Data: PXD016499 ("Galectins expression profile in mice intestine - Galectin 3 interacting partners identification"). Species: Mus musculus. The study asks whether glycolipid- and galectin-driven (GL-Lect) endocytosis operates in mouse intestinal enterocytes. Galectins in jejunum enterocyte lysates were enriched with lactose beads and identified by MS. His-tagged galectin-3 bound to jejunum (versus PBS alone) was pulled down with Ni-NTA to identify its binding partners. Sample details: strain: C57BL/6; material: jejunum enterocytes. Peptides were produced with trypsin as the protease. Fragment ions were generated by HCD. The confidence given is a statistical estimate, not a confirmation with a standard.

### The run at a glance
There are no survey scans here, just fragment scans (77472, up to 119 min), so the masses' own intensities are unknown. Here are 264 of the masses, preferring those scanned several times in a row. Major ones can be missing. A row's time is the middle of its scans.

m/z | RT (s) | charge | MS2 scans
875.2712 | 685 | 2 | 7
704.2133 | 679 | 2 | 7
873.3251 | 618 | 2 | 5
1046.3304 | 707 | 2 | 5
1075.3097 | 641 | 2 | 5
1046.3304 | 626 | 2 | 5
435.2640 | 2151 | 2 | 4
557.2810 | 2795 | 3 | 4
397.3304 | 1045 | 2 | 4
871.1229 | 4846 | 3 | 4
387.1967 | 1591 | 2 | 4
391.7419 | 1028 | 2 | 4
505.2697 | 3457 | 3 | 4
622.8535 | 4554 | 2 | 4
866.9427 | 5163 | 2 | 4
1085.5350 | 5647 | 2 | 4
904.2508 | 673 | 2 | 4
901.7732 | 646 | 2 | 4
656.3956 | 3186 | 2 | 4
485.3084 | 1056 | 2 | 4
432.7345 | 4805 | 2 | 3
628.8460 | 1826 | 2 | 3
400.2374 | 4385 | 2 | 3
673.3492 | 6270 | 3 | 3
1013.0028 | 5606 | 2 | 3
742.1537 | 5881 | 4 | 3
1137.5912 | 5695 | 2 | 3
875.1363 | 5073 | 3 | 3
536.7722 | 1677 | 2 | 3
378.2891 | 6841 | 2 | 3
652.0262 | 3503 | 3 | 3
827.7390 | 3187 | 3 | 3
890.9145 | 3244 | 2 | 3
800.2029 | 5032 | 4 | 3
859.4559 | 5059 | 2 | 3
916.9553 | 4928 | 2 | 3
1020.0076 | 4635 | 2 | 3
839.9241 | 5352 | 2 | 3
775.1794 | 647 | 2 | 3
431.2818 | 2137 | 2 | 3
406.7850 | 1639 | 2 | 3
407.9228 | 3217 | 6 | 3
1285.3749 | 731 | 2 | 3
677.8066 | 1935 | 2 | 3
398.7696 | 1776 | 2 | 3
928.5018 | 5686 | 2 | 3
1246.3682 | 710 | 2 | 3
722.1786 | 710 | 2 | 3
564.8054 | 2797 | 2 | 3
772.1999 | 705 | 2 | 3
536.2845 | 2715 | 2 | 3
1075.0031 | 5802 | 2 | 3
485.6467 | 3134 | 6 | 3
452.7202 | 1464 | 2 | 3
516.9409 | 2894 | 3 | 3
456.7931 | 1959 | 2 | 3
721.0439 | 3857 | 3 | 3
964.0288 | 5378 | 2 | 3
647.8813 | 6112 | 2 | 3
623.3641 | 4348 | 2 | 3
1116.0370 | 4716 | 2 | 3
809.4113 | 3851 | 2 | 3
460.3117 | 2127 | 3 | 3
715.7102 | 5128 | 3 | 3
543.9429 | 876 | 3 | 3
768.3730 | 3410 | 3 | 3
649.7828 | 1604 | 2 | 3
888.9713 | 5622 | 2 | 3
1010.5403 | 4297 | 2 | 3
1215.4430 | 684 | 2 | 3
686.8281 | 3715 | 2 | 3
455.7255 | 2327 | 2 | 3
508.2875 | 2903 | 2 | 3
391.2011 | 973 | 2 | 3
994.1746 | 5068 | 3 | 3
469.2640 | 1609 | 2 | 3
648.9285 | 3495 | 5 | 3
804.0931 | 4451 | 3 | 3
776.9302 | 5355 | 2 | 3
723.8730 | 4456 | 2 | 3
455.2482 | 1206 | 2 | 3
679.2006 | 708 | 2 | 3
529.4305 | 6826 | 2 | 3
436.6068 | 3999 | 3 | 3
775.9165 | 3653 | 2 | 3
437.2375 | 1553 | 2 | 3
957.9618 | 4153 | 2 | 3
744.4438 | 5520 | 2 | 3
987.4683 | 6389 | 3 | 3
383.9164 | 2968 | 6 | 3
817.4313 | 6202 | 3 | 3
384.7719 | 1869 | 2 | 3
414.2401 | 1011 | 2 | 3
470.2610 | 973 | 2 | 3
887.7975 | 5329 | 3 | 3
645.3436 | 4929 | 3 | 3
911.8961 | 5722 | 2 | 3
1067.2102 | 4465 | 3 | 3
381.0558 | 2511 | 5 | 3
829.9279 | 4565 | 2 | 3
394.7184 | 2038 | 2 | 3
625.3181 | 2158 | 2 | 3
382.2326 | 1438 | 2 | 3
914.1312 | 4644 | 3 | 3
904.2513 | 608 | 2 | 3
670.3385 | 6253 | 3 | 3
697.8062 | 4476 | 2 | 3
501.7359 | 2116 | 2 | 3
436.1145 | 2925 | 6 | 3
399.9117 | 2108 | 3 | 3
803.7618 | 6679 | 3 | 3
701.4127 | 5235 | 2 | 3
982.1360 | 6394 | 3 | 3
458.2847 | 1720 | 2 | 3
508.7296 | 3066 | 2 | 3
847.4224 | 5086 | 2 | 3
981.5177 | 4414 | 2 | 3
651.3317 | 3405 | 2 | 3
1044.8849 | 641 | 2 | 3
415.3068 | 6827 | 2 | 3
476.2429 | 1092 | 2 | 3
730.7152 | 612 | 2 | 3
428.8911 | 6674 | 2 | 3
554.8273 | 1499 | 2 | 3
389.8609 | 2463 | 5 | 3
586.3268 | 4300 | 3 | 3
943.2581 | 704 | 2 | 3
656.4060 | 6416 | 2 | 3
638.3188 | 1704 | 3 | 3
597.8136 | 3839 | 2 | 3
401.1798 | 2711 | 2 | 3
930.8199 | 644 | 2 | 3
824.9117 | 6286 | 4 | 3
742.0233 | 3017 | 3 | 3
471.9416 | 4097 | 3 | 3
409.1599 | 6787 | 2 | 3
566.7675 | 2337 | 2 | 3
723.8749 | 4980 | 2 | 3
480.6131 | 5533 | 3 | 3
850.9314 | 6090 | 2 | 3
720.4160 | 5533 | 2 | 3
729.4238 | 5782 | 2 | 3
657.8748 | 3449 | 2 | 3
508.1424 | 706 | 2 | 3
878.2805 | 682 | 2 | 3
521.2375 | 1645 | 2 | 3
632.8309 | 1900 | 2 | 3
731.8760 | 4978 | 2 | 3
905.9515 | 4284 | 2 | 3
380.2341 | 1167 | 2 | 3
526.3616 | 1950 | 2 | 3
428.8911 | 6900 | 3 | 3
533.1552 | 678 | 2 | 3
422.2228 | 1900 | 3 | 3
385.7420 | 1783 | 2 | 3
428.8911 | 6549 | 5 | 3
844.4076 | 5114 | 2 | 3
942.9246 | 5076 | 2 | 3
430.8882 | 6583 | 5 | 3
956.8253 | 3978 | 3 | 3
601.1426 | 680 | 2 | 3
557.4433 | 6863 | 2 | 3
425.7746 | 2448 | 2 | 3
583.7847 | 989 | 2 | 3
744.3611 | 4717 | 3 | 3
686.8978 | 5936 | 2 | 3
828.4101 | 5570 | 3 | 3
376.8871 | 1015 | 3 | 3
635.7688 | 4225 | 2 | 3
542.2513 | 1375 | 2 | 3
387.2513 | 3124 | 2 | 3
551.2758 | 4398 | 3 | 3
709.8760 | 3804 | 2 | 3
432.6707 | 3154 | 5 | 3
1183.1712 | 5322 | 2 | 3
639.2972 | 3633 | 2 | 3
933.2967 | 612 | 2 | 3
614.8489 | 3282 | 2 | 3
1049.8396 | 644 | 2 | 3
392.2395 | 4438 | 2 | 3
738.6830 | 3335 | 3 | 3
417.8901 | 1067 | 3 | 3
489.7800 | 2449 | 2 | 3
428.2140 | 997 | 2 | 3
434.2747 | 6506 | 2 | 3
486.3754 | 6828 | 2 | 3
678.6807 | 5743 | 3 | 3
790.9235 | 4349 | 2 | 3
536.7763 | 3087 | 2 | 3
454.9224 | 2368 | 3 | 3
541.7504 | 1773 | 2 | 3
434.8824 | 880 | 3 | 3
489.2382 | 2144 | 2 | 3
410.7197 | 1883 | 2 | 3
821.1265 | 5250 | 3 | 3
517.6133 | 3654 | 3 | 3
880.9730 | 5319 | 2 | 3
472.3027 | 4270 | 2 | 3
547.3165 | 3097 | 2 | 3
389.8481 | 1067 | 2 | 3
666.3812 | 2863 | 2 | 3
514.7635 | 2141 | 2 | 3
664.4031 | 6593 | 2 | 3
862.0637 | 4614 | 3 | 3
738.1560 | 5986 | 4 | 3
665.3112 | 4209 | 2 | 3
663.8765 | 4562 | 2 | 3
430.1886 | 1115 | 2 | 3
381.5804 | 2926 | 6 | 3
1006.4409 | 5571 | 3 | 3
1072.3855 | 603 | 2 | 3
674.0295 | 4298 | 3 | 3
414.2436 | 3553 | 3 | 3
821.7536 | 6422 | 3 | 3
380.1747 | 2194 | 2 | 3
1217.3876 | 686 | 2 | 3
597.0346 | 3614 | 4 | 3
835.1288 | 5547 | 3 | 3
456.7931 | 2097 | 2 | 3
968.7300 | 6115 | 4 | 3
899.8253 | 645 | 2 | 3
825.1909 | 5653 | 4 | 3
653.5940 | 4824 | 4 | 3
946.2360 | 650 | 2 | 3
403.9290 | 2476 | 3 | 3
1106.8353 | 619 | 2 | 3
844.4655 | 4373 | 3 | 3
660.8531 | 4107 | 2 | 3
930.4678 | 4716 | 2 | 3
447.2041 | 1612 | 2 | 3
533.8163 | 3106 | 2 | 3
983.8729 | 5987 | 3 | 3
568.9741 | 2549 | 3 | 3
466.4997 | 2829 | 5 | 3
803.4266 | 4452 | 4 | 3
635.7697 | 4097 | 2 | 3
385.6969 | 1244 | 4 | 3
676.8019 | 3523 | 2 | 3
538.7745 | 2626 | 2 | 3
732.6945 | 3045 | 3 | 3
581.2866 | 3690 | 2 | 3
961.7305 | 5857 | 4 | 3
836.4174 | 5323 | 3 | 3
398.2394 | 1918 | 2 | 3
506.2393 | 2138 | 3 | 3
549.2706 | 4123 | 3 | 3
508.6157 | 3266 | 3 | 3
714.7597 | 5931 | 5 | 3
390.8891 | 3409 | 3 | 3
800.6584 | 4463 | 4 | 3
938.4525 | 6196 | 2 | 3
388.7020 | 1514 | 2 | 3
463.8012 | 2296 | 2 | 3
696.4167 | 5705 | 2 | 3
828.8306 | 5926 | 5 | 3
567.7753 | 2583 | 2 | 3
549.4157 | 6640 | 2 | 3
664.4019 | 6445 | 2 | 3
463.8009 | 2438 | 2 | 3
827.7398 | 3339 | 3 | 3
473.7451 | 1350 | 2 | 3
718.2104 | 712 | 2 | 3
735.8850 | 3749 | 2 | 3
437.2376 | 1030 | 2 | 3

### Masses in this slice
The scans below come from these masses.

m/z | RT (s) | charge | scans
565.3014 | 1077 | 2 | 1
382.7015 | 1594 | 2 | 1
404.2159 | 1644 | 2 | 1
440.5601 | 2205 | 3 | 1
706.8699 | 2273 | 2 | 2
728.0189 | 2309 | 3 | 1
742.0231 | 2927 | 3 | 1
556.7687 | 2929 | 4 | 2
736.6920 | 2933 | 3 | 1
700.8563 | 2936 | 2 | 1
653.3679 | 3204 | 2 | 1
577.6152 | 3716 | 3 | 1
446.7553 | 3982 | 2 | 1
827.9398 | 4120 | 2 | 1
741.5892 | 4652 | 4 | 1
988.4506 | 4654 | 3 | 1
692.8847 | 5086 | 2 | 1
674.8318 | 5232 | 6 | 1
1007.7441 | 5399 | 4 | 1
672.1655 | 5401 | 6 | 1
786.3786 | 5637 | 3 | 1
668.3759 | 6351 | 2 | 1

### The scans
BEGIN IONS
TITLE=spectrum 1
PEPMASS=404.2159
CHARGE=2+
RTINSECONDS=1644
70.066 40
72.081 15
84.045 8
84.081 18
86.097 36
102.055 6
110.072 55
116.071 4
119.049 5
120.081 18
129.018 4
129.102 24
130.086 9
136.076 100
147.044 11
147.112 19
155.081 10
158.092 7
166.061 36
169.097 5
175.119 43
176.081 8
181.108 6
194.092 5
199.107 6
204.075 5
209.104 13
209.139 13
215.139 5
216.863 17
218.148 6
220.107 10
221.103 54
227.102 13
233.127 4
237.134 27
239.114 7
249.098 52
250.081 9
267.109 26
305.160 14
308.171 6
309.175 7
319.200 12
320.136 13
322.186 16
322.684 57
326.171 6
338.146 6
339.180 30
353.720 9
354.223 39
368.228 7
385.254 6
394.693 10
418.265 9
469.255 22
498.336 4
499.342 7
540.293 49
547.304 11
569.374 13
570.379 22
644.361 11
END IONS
Likeliest peptide: YPEVTAK
Conf.: 0.99
Assigned peaks: 136.08 (Y immonium), 322.68 (y6++), 70.07 (P immonium), 129.10 (y1-H2O+), 147.11 (y1+), 84.08 (K-NH3 immonium), 72.08 (V immonium), 319.20 (y3+), 644.36 (y6+), 547.30 (y5+), 418.27 (y4+), 130.09 (y1-NH3+), 84.05 (E-H2O immonium), 218.15 (y2+), 326.17 (internal PEV), 102.06 (E immonium), 233.13 (a2+)

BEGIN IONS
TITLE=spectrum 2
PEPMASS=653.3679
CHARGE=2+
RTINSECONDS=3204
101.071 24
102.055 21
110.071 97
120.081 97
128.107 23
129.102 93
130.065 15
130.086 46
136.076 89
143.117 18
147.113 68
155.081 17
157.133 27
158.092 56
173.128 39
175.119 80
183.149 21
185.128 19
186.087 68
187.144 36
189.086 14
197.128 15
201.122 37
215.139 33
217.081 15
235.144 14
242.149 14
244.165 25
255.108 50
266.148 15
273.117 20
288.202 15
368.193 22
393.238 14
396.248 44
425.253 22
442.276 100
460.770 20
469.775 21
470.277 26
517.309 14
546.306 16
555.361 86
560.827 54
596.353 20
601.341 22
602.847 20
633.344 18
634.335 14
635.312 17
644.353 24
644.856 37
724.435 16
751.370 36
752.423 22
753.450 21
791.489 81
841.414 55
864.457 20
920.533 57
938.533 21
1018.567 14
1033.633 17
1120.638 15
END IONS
Likeliest peptide: NASLEHVLPGLR
Conf.: 0.99
Assigned peaks: 442.28 (y4+), 110.07 (H immonium), 555.36 (y5+), 791.49 (y7+), 175.12 (y1+), 186.09 (b2+), 920.53 (y8+), 158.09 (a2+), 560.83 (y10++), 255.11 (b3-H2O+), 396.25 (y7++), 173.13 (internal SL-CO), 644.86 (parent-NH3++), 201.12 (internal SL), 751.37 (b7+), 644.35 (parent-H2O++), 425.25 (y4-NH3+), 368.19 (b4-H2O+), 102.06 (E immonium), 864.46 (b8+), 596.35 (y11++), 273.12 (b3+), 460.77 (y8++), 155.08 (internal PG), 288.20 (y2+), 1120.64 (y10+), 517.31 (y9++)

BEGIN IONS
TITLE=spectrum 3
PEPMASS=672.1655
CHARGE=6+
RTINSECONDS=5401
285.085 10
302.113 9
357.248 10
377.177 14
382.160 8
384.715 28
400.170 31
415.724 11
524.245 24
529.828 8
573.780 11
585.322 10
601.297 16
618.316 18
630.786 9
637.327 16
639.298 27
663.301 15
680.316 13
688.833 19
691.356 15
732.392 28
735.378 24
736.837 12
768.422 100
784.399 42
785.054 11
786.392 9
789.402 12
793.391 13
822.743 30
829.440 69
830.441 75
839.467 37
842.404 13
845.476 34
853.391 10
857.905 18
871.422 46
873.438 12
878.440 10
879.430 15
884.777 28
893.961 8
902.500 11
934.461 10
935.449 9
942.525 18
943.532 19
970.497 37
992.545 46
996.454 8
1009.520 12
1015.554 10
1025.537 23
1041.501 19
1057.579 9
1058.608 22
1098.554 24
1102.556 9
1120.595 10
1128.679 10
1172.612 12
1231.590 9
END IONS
Likeliest peptide: NPQTHLKDPDMVWDFWSLRPESLHQVSFLFSDR
Conf.: 0.99
Assigned peaks: 871.42 (y7+), 784.40 (y6+), 970.50 (y8+), 822.74 (y20+++), 884.78 (y21+++), 639.30 (b11++), 1098.55 (y9+), 735.38 (y18+++), 524.25 (y4+), 688.83 (b12++), 618.32 (y10++), 637.33 (y5+), 691.36 (b6+), 377.18 (y3+), 680.32 (b12-NH3++), 1009.52 (y17++), 573.78 (b10++), 934.46 (b8+), 630.79 (b11-NH3++), 1102.56 (y18++)
Probable second peptide in the scan: KEDLVFIFWAPENAPLK (3+), giving 357.25 (y3+), 585.32 (b5+), 732.39 (b6+), 768.42 (y7+), 845.48 (b7+), 992.55 (b8+), 1025.54 (y9+), 1172.61 (y10+)

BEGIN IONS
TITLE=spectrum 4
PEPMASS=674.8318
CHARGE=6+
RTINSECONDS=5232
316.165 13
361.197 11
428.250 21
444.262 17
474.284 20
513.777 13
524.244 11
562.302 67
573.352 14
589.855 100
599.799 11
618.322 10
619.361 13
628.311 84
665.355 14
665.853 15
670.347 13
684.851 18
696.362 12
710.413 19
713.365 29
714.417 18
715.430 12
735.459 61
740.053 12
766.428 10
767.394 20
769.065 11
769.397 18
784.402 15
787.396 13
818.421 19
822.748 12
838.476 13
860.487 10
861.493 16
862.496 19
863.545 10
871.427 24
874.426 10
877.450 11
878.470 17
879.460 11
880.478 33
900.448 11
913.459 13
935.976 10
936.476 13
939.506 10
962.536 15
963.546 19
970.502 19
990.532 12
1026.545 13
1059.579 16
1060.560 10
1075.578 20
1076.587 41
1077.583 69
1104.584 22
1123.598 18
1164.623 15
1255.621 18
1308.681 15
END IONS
Against scan 3, this peptide measures about 16.00 Da heavier. The peaks in common include scan 3's y4+, y6+, y7+, y8+, y10++ and y20+++.
Likeliest peptide: NPQTHLKDPDM[Oxidation]VWDFWSLRPESLHQVSFLFSDR
Conf.: 0.60
Assigned peaks: 871.43 (y7+), 970.50 (y8+), 665.85 (y11-H2O++), 784.40 (y6+), 822.75 (y20+++), 524.24 (y4+), 900.45 (y15-H2O++), 618.32 (y10++)
Probable second peptide in the scan: ELFSPLHALNFGIGGDSTQHVLWR (4+), giving 361.20 (y2+), 474.28 (y3+), 573.35 (y4+), 710.41 (y5+), 838.48 (y6+), 1026.55 (y8+), 1255.62 (y11+)

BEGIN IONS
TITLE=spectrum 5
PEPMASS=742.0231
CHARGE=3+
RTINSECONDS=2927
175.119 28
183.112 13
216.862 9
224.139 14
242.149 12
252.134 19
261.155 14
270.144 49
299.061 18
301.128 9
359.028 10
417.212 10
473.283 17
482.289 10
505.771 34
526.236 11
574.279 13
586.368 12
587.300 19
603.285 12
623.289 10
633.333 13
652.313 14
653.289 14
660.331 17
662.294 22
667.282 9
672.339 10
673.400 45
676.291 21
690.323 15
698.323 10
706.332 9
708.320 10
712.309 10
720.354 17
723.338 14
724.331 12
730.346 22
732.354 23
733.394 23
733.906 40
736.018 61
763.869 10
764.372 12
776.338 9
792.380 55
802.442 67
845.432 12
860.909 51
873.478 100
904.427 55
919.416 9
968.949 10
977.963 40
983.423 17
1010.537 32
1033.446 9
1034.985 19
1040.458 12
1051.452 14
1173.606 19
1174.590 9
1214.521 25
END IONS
Likeliest peptide: [Acetyl]-LNFSHGSHEYHAESIANIR
Conf.: 0.85
Assigned peaks: 873.48 (y8+), 802.44 (y7+), 736.02 (parent-H2O+++), 792.38 (y14++), 904.43 (y16++), 860.91 (y15++), 270.14 (b2+), 673.40 (y6+), 977.96 (y17++), 505.77 (y9++), 1010.54 (y9+), 175.12 (y1+), 1214.52 (b10+), 676.29 (b11++), 587.30 (y10++), 1034.99 (y18++), 1173.61 (y10+), 252.13 (b2-H2O+), 720.35 (y12++), 473.28 (y4+), 690.32 (y18+++), 652.31 (y17+++), 1051.45 (b9+), 242.15 (a2+), 603.29 (y16+++), 586.37 (y5+), 764.37 (y13++ 13C), 526.24 (b9++), 763.87 (y13++), 417.21 (b3+), 623.29 (b5-H2O+), 698.32 (b6+), 1033.45 (b9-H2O+), 301.13 (internal YH), 776.34 (b13++), 667.28 (b11-H2O++)

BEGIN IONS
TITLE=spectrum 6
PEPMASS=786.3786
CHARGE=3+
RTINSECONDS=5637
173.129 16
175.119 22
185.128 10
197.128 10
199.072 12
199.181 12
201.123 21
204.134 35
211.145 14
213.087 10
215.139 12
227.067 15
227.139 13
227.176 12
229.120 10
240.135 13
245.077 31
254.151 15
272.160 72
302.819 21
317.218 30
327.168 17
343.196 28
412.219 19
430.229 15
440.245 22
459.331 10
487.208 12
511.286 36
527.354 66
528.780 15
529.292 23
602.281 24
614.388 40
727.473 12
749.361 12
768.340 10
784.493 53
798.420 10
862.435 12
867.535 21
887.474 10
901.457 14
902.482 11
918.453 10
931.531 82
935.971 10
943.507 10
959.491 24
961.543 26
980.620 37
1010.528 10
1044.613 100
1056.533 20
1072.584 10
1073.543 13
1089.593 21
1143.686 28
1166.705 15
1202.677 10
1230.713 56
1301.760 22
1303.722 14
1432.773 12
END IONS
Likeliest peptide: [Acetyl]-SDLEM[Oxidation]QYETLQEELMALKK
Conf.: 0.35
Assigned peaks: 245.08 (b2+), 961.54 (y8+), 1089.59 (y9+), 227.07 (b2-H2O+), 1303.72 (y11+), 1432.77 (y12+), 862.44 (y14++), 487.21 (b4+), 459.33 (y4+), 798.42 (y13++), 935.97 (y15++), 1072.58 (y9-NH3+), 1202.68 (y10+)

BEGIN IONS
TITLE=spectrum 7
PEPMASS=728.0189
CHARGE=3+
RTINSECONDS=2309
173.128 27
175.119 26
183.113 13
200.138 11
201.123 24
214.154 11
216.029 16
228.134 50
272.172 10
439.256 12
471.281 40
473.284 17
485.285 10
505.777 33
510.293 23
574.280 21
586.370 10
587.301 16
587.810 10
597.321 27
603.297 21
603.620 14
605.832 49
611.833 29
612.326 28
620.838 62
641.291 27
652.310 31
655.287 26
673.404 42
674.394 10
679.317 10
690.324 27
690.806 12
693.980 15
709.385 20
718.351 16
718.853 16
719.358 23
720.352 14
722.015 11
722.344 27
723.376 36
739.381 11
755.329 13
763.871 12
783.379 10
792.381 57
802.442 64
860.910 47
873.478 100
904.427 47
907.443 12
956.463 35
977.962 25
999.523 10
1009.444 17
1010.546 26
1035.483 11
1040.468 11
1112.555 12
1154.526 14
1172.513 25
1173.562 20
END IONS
Against scan 5, this peptide measures about 42.01 Da lighter. Shared peaks include that scan's y12++, y13++, y14++, y15++, y16++, y17++, y17+++ and y18+++. Shifted by that mass, divided by the ion's charge: that scan's b2+ to 228.13, b9+ to 1009.44, b10+ to 1172.51, b11++ to 655.29, b13++ to 755.33.
Likeliest peptide: LNFSHGSHEYHAESIANIR
Conf.: 0.99
Assigned peaks: 873.48 (y8+), 802.44 (y7+), 792.38 (y14++), 228.13 (b2+), 860.91 (y15++), 904.43 (y16++), 673.40 (y6+), 505.78 (y9++), 652.31 (y17+++), 722.34 (parent-NH3+++), 173.13 (internal SI-CO), 690.32 (y18+++), 1010.55 (y9+), 175.12 (y1+), 655.29 (b11++), 977.96 (y17++), 1172.51 (b10+), 201.12 (internal SI), 1009.44 (b9+), 473.28 (y4+), 587.30 (y10++), 720.35 (y12++), 755.33 (b13++), 183.11 (internal SI-H2O), 763.87 (y13++), 690.81 (b12++), 722.02 (parent-H2O+++), 200.14 (a2+), 586.37 (y5+), 783.38 (y14-H2O++)

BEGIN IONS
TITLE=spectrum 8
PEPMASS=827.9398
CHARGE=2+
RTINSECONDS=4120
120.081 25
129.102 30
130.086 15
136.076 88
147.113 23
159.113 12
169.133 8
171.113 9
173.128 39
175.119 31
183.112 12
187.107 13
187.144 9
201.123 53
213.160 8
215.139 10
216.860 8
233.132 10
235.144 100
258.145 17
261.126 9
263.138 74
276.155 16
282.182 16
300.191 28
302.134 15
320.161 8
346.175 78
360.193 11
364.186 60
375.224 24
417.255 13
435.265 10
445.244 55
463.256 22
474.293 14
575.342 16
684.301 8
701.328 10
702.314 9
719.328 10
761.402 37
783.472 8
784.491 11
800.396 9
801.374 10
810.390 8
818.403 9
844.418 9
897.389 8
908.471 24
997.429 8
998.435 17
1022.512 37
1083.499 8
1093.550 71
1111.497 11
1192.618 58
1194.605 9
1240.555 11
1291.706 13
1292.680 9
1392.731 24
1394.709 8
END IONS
Likeliest peptide: YVTVVANFGETVVEK
Conf.: 0.99
Assigned peaks: 235.14 (a2+), 136.08 (Y immonium), 346.18 (b3-H2O+), 263.14 (b2+), 1093.55 (y10+), 364.19 (b3+), 1192.62 (y11+), 445.24 (b4-H2O+), 201.12 (internal VT), 173.13 (internal VT-CO), 761.40 (y7+), 1022.51 (y9+), 129.10 (y1-H2O+), 300.19 (internal VTV), 120.08 (F immonium), 1392.73 (y13+), 375.22 (y3+), 908.47 (y8+), 147.11 (y1+), 463.26 (b4+), 258.15 (y2-H2O+), 276.16 (y2+), 282.18 (internal VTV-H2O), 575.34 (y5+), 130.09 (y1-NH3+), 474.29 (y4+), 183.11 (internal VT-H2O), 171.11 (internal VA)

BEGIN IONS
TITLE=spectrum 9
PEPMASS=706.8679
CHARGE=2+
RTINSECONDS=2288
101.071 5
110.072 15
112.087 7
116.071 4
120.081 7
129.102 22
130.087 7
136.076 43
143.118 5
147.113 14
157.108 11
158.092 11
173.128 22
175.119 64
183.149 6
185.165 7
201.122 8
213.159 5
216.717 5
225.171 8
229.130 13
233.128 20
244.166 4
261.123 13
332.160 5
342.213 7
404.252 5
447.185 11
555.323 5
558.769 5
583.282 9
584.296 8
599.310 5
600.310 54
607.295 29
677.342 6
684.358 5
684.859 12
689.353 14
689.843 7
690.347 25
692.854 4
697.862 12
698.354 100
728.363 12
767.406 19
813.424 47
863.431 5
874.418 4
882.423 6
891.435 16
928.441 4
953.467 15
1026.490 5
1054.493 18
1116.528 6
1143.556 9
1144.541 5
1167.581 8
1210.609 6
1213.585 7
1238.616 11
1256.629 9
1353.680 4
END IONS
Likeliest peptide: RINTDQYYLAR
Conf.: 0.99
Assigned peaks: 698.35 (parent-NH3++), 175.12 (y1+), 600.31 (b5+), 813.42 (y6+), 136.08 (Y immonium), 1054.49 (b8+), 891.44 (b7+), 229.13 (y2-NH3+), 697.86 (parent-H2O++), 728.36 (b6+), 158.09 (y1-NH3+), 157.11 (y1-H2O+), 1238.62 (b10+), 1143.56 (y9+), 1256.63 (y10+), 583.28 (b5-NH3+), 1167.58 (b9+), 584.30 (b9++), 342.21 (y3-NH3+), 112.09 (R-NH3 immonium), 863.43 (a7+), 101.07 (Q immonium), 928.44 (y7+)

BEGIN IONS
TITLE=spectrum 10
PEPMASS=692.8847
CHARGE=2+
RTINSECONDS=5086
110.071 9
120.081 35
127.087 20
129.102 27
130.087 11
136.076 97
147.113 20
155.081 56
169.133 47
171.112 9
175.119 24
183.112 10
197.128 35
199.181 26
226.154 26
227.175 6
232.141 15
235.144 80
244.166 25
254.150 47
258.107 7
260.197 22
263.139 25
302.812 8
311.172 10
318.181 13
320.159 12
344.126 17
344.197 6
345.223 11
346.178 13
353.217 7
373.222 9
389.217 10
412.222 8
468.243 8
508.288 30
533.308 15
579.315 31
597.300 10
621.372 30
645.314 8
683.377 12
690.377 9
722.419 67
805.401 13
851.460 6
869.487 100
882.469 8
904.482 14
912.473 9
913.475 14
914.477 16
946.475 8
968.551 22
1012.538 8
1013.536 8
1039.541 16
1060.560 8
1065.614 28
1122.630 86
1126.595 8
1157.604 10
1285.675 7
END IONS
Likeliest peptide: VYGPVFTLYLGR
Conf.: 0.99
Assigned peaks: 869.49 (y7+), 136.08 (Y immonium), 1122.63 (y10+), 235.14 (a2+), 722.42 (y6+), 155.08 (internal GP), 254.15 (internal GPV), 169.13 (internal PV-CO), 120.08 (F immonium), 197.13 (internal PV), 621.37 (y5+), 508.29 (y4+), 1065.61 (y9+), 263.14 (b2+), 175.12 (y1+), 968.55 (y8+), 127.09 (internal GP-CO), 533.31 (y9++), 232.14 (y2+), 320.16 (b3+), 345.22 (y3+), 171.11 (internal LG), 344.20 (internal PVF)

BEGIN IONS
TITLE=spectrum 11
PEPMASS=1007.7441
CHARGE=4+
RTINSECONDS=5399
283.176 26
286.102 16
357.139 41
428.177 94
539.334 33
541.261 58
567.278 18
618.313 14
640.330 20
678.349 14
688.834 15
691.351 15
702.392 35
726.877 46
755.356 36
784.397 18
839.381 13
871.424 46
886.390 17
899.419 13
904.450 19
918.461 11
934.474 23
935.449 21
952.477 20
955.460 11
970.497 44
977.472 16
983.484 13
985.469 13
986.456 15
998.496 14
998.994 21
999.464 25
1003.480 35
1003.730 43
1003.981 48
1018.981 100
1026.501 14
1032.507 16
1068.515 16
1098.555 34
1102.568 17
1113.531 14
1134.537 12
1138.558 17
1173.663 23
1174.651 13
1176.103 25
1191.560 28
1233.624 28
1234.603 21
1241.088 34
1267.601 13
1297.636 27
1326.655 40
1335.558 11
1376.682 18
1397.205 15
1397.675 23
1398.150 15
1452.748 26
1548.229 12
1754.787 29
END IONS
The same neutral mass as scan 3, at another charge and at about the same time. The peaks in common include that scan's b8+, b12++, y6+, y7+, y8+, y9+, y10++ and y18++.
Likeliest peptide: NPQTHLKDPDMVWDFWSLRPESLHQVSFLFSDR
Conf.: 0.90
Assigned peaks: 541.26 (y9-NH3++), 1003.98 (parent-NH3++++ 13C2), 871.42 (y7+), 970.50 (y8+), 1003.73 (parent-NH3++++ 13C), 1326.66 (y21++), 1003.48 (parent-NH3++++), 1098.56 (y9+), 1233.62 (y20++), 1176.10 (y19++), 934.47 (b8+), 952.48 (y8-H2O+), 784.40 (y6+), 1376.68 (b12+), 1102.57 (y18++), 977.47 (b24+++), 691.35 (b6+), 688.83 (b12++), 618.31 (y10++), 839.38 (b14++)

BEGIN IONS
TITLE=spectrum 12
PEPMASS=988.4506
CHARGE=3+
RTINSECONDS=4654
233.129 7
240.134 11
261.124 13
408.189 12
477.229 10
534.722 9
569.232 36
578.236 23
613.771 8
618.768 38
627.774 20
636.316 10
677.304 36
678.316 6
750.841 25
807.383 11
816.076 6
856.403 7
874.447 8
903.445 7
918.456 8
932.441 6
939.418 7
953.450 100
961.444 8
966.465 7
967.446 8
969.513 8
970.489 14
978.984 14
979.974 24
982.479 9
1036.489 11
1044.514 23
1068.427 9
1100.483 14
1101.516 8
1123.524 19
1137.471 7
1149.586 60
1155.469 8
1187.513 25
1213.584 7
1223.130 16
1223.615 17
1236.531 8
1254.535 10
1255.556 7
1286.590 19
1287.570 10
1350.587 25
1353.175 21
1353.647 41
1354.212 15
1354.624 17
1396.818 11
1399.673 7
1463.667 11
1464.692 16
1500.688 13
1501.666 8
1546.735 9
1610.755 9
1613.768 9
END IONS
Likeliest peptide: HSHEGDYLESVVFIYSM[Oxidation]PGYTC[Carbamidomethyl]SIR
Conf.: 0.90
Assigned peaks: 953.45 (y8+), 618.77 (b11-H2O++), 677.30 (b12++), 569.23 (b10-H2O++), 1350.59 (y11+), 750.84 (b13++), 1187.51 (y10+), 578.24 (b10++), 627.77 (b11++), 1123.52 (y10-CH4SO+), 1286.59 (y11-CH4SO+), 1100.48 (y9+), 1500.69 (b13+), 807.38 (b14++), 1463.67 (y12+), 1036.49 (y9-CH4SO+), 1254.54 (b11+), 636.32 (y5+), 477.23 (y8++), 1610.76 (y13+), 1613.77 (b14+), 1068.43 (b9+), 1546.74 (y13-CH4SO+), 534.72 (b9++), 1155.47 (b10+), 1236.53 (b11-H2O+), 1137.47 (b10-H2O+), 1399.67 (y12-CH4SO+), 856.40 (y7+), 932.44 (b16++)

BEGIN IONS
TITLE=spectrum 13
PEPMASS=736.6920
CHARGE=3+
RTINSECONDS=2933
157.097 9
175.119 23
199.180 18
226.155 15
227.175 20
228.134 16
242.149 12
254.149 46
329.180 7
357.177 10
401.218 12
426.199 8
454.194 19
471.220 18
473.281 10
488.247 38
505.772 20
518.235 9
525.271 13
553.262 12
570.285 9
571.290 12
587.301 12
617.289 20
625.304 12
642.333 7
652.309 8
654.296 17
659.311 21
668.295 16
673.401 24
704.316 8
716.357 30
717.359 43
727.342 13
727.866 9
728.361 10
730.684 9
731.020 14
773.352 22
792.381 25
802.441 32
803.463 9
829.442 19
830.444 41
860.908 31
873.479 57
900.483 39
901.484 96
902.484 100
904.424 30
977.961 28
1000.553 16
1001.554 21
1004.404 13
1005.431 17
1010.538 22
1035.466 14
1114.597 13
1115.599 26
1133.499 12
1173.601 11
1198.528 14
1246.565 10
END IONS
Relative to scan 7, this peptide measures about 26.02 Da heavier. Recurring here: that scan's y9+, y9++, y10++, y14++, y15++, y16++, y17++ and y17+++. Moved by the same mass, divided by the ion's charge: scan 7's b2+ to 254.15, b9+ to 1035.47, b10+ to 1198.53, b11++ to 668.30.
Likeliest peptide: [Delta:H(2)C(2)]-LNFSHGSHEYHAESIANIR
Conf.: 0.85
Assigned peaks: 873.48 (y8+), 254.15 (b2+), 488.25 (b4+), 802.44 (y7+), 860.91 (y15++), 904.42 (y16++), 977.96 (y17++), 792.38 (y14++), 673.40 (y6+), 175.12 (y1+), 1010.54 (y9+), 505.77 (y9++), 471.22 (b4-NH3+), 668.30 (b11++), 228.13 (internal NI), 226.16 (a2+), 1198.53 (b10+), 1035.47 (b9+), 731.02 (parent-NH3+++), 401.22 (b3+), 625.30 (b5+), 587.30 (y10++), 1173.60 (y10+), 473.28 (y4+), 518.24 (b9++), 730.68 (parent-H2O+++), 652.31 (y17+++)

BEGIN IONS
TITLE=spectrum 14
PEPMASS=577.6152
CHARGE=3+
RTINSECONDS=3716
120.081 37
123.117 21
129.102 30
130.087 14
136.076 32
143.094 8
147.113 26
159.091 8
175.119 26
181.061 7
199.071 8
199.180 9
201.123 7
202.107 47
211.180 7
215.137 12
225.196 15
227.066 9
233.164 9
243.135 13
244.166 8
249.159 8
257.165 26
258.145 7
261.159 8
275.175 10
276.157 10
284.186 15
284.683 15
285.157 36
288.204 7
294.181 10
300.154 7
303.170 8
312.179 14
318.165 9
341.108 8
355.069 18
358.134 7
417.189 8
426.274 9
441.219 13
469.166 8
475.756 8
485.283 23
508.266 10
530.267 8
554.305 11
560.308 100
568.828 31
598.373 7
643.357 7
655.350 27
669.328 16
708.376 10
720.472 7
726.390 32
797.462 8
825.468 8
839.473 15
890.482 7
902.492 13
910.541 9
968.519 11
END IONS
Likeliest peptide: EDNQYLELATLEHR
Conf.: 0.99
Assigned peaks: 136.08 (Y immonium), 726.39 (y6+), 655.35 (y5+), 175.12 (y1+), 839.47 (y7+), 312.18 (y2+), 441.22 (y3+), 554.31 (y4+), 968.52 (y8+), 708.38 (y6-H2O+), 227.07 (b2-H2O+), 475.76 (y8-H2O++), 341.11 (b3-H2O+), 469.17 (b4-H2O+), 358.13 (internal DNQ)

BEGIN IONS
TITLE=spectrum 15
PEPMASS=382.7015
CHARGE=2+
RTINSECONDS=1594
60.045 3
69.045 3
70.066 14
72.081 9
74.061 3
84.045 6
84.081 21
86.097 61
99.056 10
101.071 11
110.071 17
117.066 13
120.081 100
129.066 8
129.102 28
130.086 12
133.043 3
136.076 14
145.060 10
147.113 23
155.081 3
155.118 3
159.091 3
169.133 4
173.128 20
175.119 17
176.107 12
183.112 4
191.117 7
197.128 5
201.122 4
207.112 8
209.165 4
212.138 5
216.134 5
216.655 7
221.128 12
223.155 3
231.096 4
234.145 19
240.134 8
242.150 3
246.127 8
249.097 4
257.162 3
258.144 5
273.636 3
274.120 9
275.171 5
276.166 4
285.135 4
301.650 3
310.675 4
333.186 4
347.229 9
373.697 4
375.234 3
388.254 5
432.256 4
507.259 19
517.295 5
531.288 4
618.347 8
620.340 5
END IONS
Likeliest peptide: GSIC[Carbamidomethyl]LSK
Conf.: 0.99
Assigned peaks: 86.10 (L/I immonium), 129.10 (y1-H2O+), 147.11 (y1+), 84.08 (K-NH3 immonium), 234.15 (y2+), 507.26 (y4+), 117.07 (a2+), 130.09 (y1-NH3+), 145.06 (b2+), 347.23 (y3+), 240.13 (b3-H2O+), 258.14 (b3+), 216.13 (y2-H2O+), 620.34 (y5+), 373.70 (parent-H2O++), 310.68 (y5++), 60.05 (S immonium), 133.04 (C(cam) immonium)

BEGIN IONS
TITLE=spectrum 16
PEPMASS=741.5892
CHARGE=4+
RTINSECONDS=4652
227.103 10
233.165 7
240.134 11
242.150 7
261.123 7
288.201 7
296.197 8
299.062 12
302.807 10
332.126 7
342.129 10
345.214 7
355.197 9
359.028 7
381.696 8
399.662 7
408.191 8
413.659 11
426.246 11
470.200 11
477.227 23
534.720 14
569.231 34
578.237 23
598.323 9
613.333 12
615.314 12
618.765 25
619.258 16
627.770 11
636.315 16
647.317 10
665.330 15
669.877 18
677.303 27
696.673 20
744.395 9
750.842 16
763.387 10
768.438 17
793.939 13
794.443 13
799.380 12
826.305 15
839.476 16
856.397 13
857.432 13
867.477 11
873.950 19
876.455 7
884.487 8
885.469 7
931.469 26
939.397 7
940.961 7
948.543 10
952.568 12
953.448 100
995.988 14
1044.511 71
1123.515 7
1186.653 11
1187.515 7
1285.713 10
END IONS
Same neutral mass as scan 12, in a different charge state and at about the same time. Shared peaks include that scan's b11++, b12++, b13++, y5+, y7+, y8+, y8++ and y10+.
Likeliest peptide: HSHEGDYLESVVFIYSM[Oxidation]PGYTC[Carbamidomethyl]SIR
Conf.: 0.99
Assigned peaks: 953.45 (y8+), 569.23 (b10-H2O++), 677.30 (b12++), 618.77 (b11-H2O++), 578.24 (b10++), 477.23 (y8++), 636.32 (y5+), 750.84 (b13++), 826.31 (b7+), 534.72 (b9++), 856.40 (y7+), 799.38 (y6+), 470.20 (b8++), 413.66 (b7++), 627.77 (b11++), 939.40 (b8+), 1123.52 (y10-CH4SO+), 1187.52 (y10+), 332.13 (b6++), 288.20 (y2+)

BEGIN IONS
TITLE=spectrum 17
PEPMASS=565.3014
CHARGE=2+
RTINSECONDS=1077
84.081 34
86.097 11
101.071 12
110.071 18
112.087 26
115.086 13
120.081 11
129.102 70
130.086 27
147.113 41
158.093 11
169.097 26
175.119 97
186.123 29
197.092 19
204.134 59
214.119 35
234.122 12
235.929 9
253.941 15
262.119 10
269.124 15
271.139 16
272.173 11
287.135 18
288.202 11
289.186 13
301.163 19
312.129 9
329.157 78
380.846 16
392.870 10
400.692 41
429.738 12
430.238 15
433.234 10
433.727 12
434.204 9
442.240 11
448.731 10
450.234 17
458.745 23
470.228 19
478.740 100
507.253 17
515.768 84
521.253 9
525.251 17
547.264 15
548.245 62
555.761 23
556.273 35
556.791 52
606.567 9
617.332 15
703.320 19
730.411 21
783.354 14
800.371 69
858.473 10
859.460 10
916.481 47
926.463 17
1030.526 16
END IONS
Likeliest peptide: VNGELRQEGK
Conf.: 0.99
Assigned peaks: 515.77 (y9++), 129.10 (y1-H2O+), 204.13 (y2+), 556.79 (parent-NH3++), 916.48 (y8+), 147.11 (y1+), 214.12 (b2+), 84.08 (K-NH3 immonium), 186.12 (a2+), 130.09 (y1-NH3+), 112.09 (R-NH3 immonium), 458.75 (y8++), 730.41 (y6+), 197.09 (b2-NH3+), 926.46 (b8+), 507.25 (y9-NH3++), 450.23 (y8-NH3++), 1030.53 (y9+), 271.14 (b3+), 617.33 (y5+), 430.24 (y7++), 101.07 (Q immonium), 86.10 (L/I immonium), 859.46 (y7+)

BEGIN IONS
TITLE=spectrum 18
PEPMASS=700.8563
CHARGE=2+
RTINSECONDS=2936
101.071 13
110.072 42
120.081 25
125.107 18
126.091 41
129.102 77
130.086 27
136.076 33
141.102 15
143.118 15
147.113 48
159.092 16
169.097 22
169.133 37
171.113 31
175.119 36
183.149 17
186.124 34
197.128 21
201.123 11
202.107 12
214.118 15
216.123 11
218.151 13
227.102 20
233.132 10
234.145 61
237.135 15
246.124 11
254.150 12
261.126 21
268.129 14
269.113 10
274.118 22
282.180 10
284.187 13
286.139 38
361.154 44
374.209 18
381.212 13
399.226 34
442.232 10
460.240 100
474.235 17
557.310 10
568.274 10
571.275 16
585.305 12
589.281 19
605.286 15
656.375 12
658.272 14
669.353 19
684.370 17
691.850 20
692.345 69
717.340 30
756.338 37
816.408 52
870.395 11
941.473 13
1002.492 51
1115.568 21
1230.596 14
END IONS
Likeliest peptide: [Acetyl]-KDIWVQEPESK
Conf.: 0.90
Assigned peaks: 460.24 (y4+), 129.10 (y1-H2O+), 692.35 (parent-NH3++), 234.15 (y2+), 816.41 (y7+), 1002.49 (y8+), 147.11 (y1+), 286.14 (b2+), 399.23 (b3+), 171.11 (b1+), 717.34 (y6+), 130.09 (y1-NH3+), 1115.57 (y9+), 227.10 (internal EP), 691.85 (parent-H2O++), 589.28 (y5+), 684.37 (b5+), 159.09 (W immonium), 571.28 (y5-H2O+), 143.12 (a1+), 1230.60 (y10+), 268.13 (b2-H2O+), 381.21 (b3-H2O+), 941.47 (b7+), 101.07 (Q immonium), 656.38 (a5+), 585.31 (b4+), 269.11 (b2-NH3+), 557.31 (a4+), 442.23 (y4-H2O+), 568.27 (b4-NH3+)

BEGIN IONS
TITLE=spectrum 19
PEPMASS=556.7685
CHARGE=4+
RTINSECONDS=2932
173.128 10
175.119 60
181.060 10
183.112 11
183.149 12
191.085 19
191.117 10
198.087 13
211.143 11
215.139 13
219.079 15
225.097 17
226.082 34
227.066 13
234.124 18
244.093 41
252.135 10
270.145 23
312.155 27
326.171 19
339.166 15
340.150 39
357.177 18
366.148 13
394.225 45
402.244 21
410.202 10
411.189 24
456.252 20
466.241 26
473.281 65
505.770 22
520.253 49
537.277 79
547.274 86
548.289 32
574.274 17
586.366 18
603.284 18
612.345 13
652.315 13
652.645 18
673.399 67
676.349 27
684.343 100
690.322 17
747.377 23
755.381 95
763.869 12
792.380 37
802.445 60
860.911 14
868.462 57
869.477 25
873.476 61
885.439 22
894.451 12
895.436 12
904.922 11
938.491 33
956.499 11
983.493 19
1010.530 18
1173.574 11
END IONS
Same neutral mass as scan 5, at another charge and at about the same time. The peaks in common include scan 5's y9+, y9++, y13++, y14++, y15++, y16+++, y17+++ and y18+++.
Likeliest peptide: [Acetyl]-LNFSHGSHEYHAESIANIR
Conf.: 0.80
Assigned peaks: 673.40 (y6+), 473.28 (y4+), 873.48 (y8+), 802.45 (y7+), 175.12 (y1+), 792.38 (y14++), 270.15 (b2+), 505.77 (y9++), 402.24 (y3+), 456.25 (y4-NH3+), 586.37 (y5+), 1010.53 (y9+), 603.28 (y16+++), 652.65 (y17+++ 13C), 690.32 (y18+++), 574.27 (y15+++), 860.91 (y15++), 652.32 (y17+++), 763.87 (y13++), 252.14 (b2-H2O+)

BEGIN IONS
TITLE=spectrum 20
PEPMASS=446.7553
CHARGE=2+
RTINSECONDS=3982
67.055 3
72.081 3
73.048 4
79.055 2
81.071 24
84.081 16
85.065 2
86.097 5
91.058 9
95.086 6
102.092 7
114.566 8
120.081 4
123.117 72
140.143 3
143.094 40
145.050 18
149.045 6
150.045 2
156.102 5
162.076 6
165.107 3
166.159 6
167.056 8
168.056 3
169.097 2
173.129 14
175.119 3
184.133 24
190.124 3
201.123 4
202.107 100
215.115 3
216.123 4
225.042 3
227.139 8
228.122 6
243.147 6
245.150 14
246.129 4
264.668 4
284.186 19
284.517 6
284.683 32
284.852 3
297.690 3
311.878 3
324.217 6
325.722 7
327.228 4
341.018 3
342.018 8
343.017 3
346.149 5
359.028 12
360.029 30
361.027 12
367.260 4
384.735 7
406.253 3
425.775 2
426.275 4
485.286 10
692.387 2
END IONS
Likeliest peptide: TVLWFAR
Conf.: 0.70
Assigned peaks: 173.13 (a2+), 86.10 (L/I immonium), 201.12 (b2+), 120.08 (F immonium), 72.08 (V immonium), 175.12 (y1+), 692.39 (y5+)

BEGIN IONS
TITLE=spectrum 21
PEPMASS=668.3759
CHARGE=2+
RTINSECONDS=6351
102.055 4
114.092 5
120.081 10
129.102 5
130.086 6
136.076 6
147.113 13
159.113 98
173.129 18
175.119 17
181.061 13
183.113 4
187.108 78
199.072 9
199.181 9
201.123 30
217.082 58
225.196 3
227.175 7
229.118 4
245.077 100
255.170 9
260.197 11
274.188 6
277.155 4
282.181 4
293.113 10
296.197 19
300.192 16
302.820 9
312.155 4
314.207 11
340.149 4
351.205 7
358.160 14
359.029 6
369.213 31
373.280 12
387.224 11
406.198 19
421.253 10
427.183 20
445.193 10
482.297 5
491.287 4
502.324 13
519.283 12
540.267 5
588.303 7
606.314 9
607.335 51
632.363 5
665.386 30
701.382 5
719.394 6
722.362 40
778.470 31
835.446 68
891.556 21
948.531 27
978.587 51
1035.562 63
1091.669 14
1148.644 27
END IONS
Likeliest peptide: DELSLLYELLK
Conf.: 0.99
Assigned peaks: 245.08 (b2+), 217.08 (a2+), 978.59 (y8+), 778.47 (y6+), 665.39 (y5+), 891.56 (y7+), 427.18 (b4-H2O+), 406.20 (internal LYE), 296.20 (internal LSL-H2O), 1091.67 (y9+), 358.16 (b3+), 147.11 (y1+), 502.32 (y4+), 519.28 (internal LLYE), 373.28 (y3+), 314.21 (internal LSL), 260.20 (y2+), 445.19 (b4+), 136.08 (Y immonium), 130.09 (y1-NH3+), 129.10 (y1-H2O+), 540.27 (b5-H2O+), 102.06 (E immonium), 340.15 (b3-H2O+)

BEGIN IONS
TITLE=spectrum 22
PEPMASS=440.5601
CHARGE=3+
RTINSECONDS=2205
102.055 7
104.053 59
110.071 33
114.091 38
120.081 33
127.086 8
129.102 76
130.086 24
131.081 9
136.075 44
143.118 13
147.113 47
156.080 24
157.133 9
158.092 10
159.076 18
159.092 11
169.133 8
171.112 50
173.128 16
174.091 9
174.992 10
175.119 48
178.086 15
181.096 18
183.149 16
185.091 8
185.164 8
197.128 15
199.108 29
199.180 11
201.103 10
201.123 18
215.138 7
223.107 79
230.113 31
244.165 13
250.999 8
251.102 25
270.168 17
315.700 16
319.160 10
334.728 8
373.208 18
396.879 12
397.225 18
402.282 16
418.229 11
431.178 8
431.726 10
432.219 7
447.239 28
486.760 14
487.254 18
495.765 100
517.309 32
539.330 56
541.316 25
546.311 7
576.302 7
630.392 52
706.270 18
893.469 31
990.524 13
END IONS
Likeliest peptide: MPTPPSYKVGDK
Conf.: 0.90
Assigned peaks: 495.77 (y9++), 129.10 (y1-H2O+), 104.05 (M immonium), 147.11 (y1+), 136.08 (Y immonium), 893.47 (y8+), 447.24 (y8++), 130.09 (y1-NH3+), 487.25 (y9-NH3++), 486.76 (y9-H2O++), 990.52 (y9+), 396.88 (y11+++), 418.23 (y4+), 319.16 (y3+), 201.10 (a2+)

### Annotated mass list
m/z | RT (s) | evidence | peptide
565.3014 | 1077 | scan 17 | VNGELRQEGK
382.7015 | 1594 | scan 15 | GSIC[Carbamidomethyl]LSK
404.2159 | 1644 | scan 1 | YPEVTAK
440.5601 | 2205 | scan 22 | MPTPPSYKVGDK
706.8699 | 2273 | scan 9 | RINTDQYYLAR
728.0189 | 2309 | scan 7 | LNFSHGSHEYHAESIANIR
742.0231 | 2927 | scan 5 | [Acetyl]-LNFSHGSHEYHAESIANIR
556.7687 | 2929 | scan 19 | [Acetyl]-LNFSHGSHEYHAESIANIR (uncertain)
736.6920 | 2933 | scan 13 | [Delta:H(2)C(2)]-LNFSHGSHEYHAESIANIR
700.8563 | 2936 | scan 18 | [Acetyl]-KDIWVQEPESK
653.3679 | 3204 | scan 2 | NASLEHVLPGLR
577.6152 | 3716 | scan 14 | EDNQYLELATLEHR
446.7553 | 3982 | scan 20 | TVLWFAR (uncertain)
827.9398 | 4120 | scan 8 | YVTVVANFGETVVEK
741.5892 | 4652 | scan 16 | HSHEGDYLESVVFIYSM[Oxidation]PGYTC[Carbamidomethyl]SIR
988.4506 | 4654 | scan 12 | HSHEGDYLESVVFIYSM[Oxidation]PGYTC[Carbamidomethyl]SIR
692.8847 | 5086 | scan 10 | VYGPVFTLYLGR
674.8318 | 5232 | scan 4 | NPQTHLKDPDM[Oxidation]VWDFWSLRPESLHQVSFLFSDR (uncertain)
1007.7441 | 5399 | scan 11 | NPQTHLKDPDMVWDFWSLRPESLHQVSFLFSDR
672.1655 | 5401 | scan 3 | NPQTHLKDPDMVWDFWSLRPESLHQVSFLFSDR
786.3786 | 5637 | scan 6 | [Acetyl]-SDLEM[Oxidation]QYETLQEELMALKK (only a guess)
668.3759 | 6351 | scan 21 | DELSLLYELLK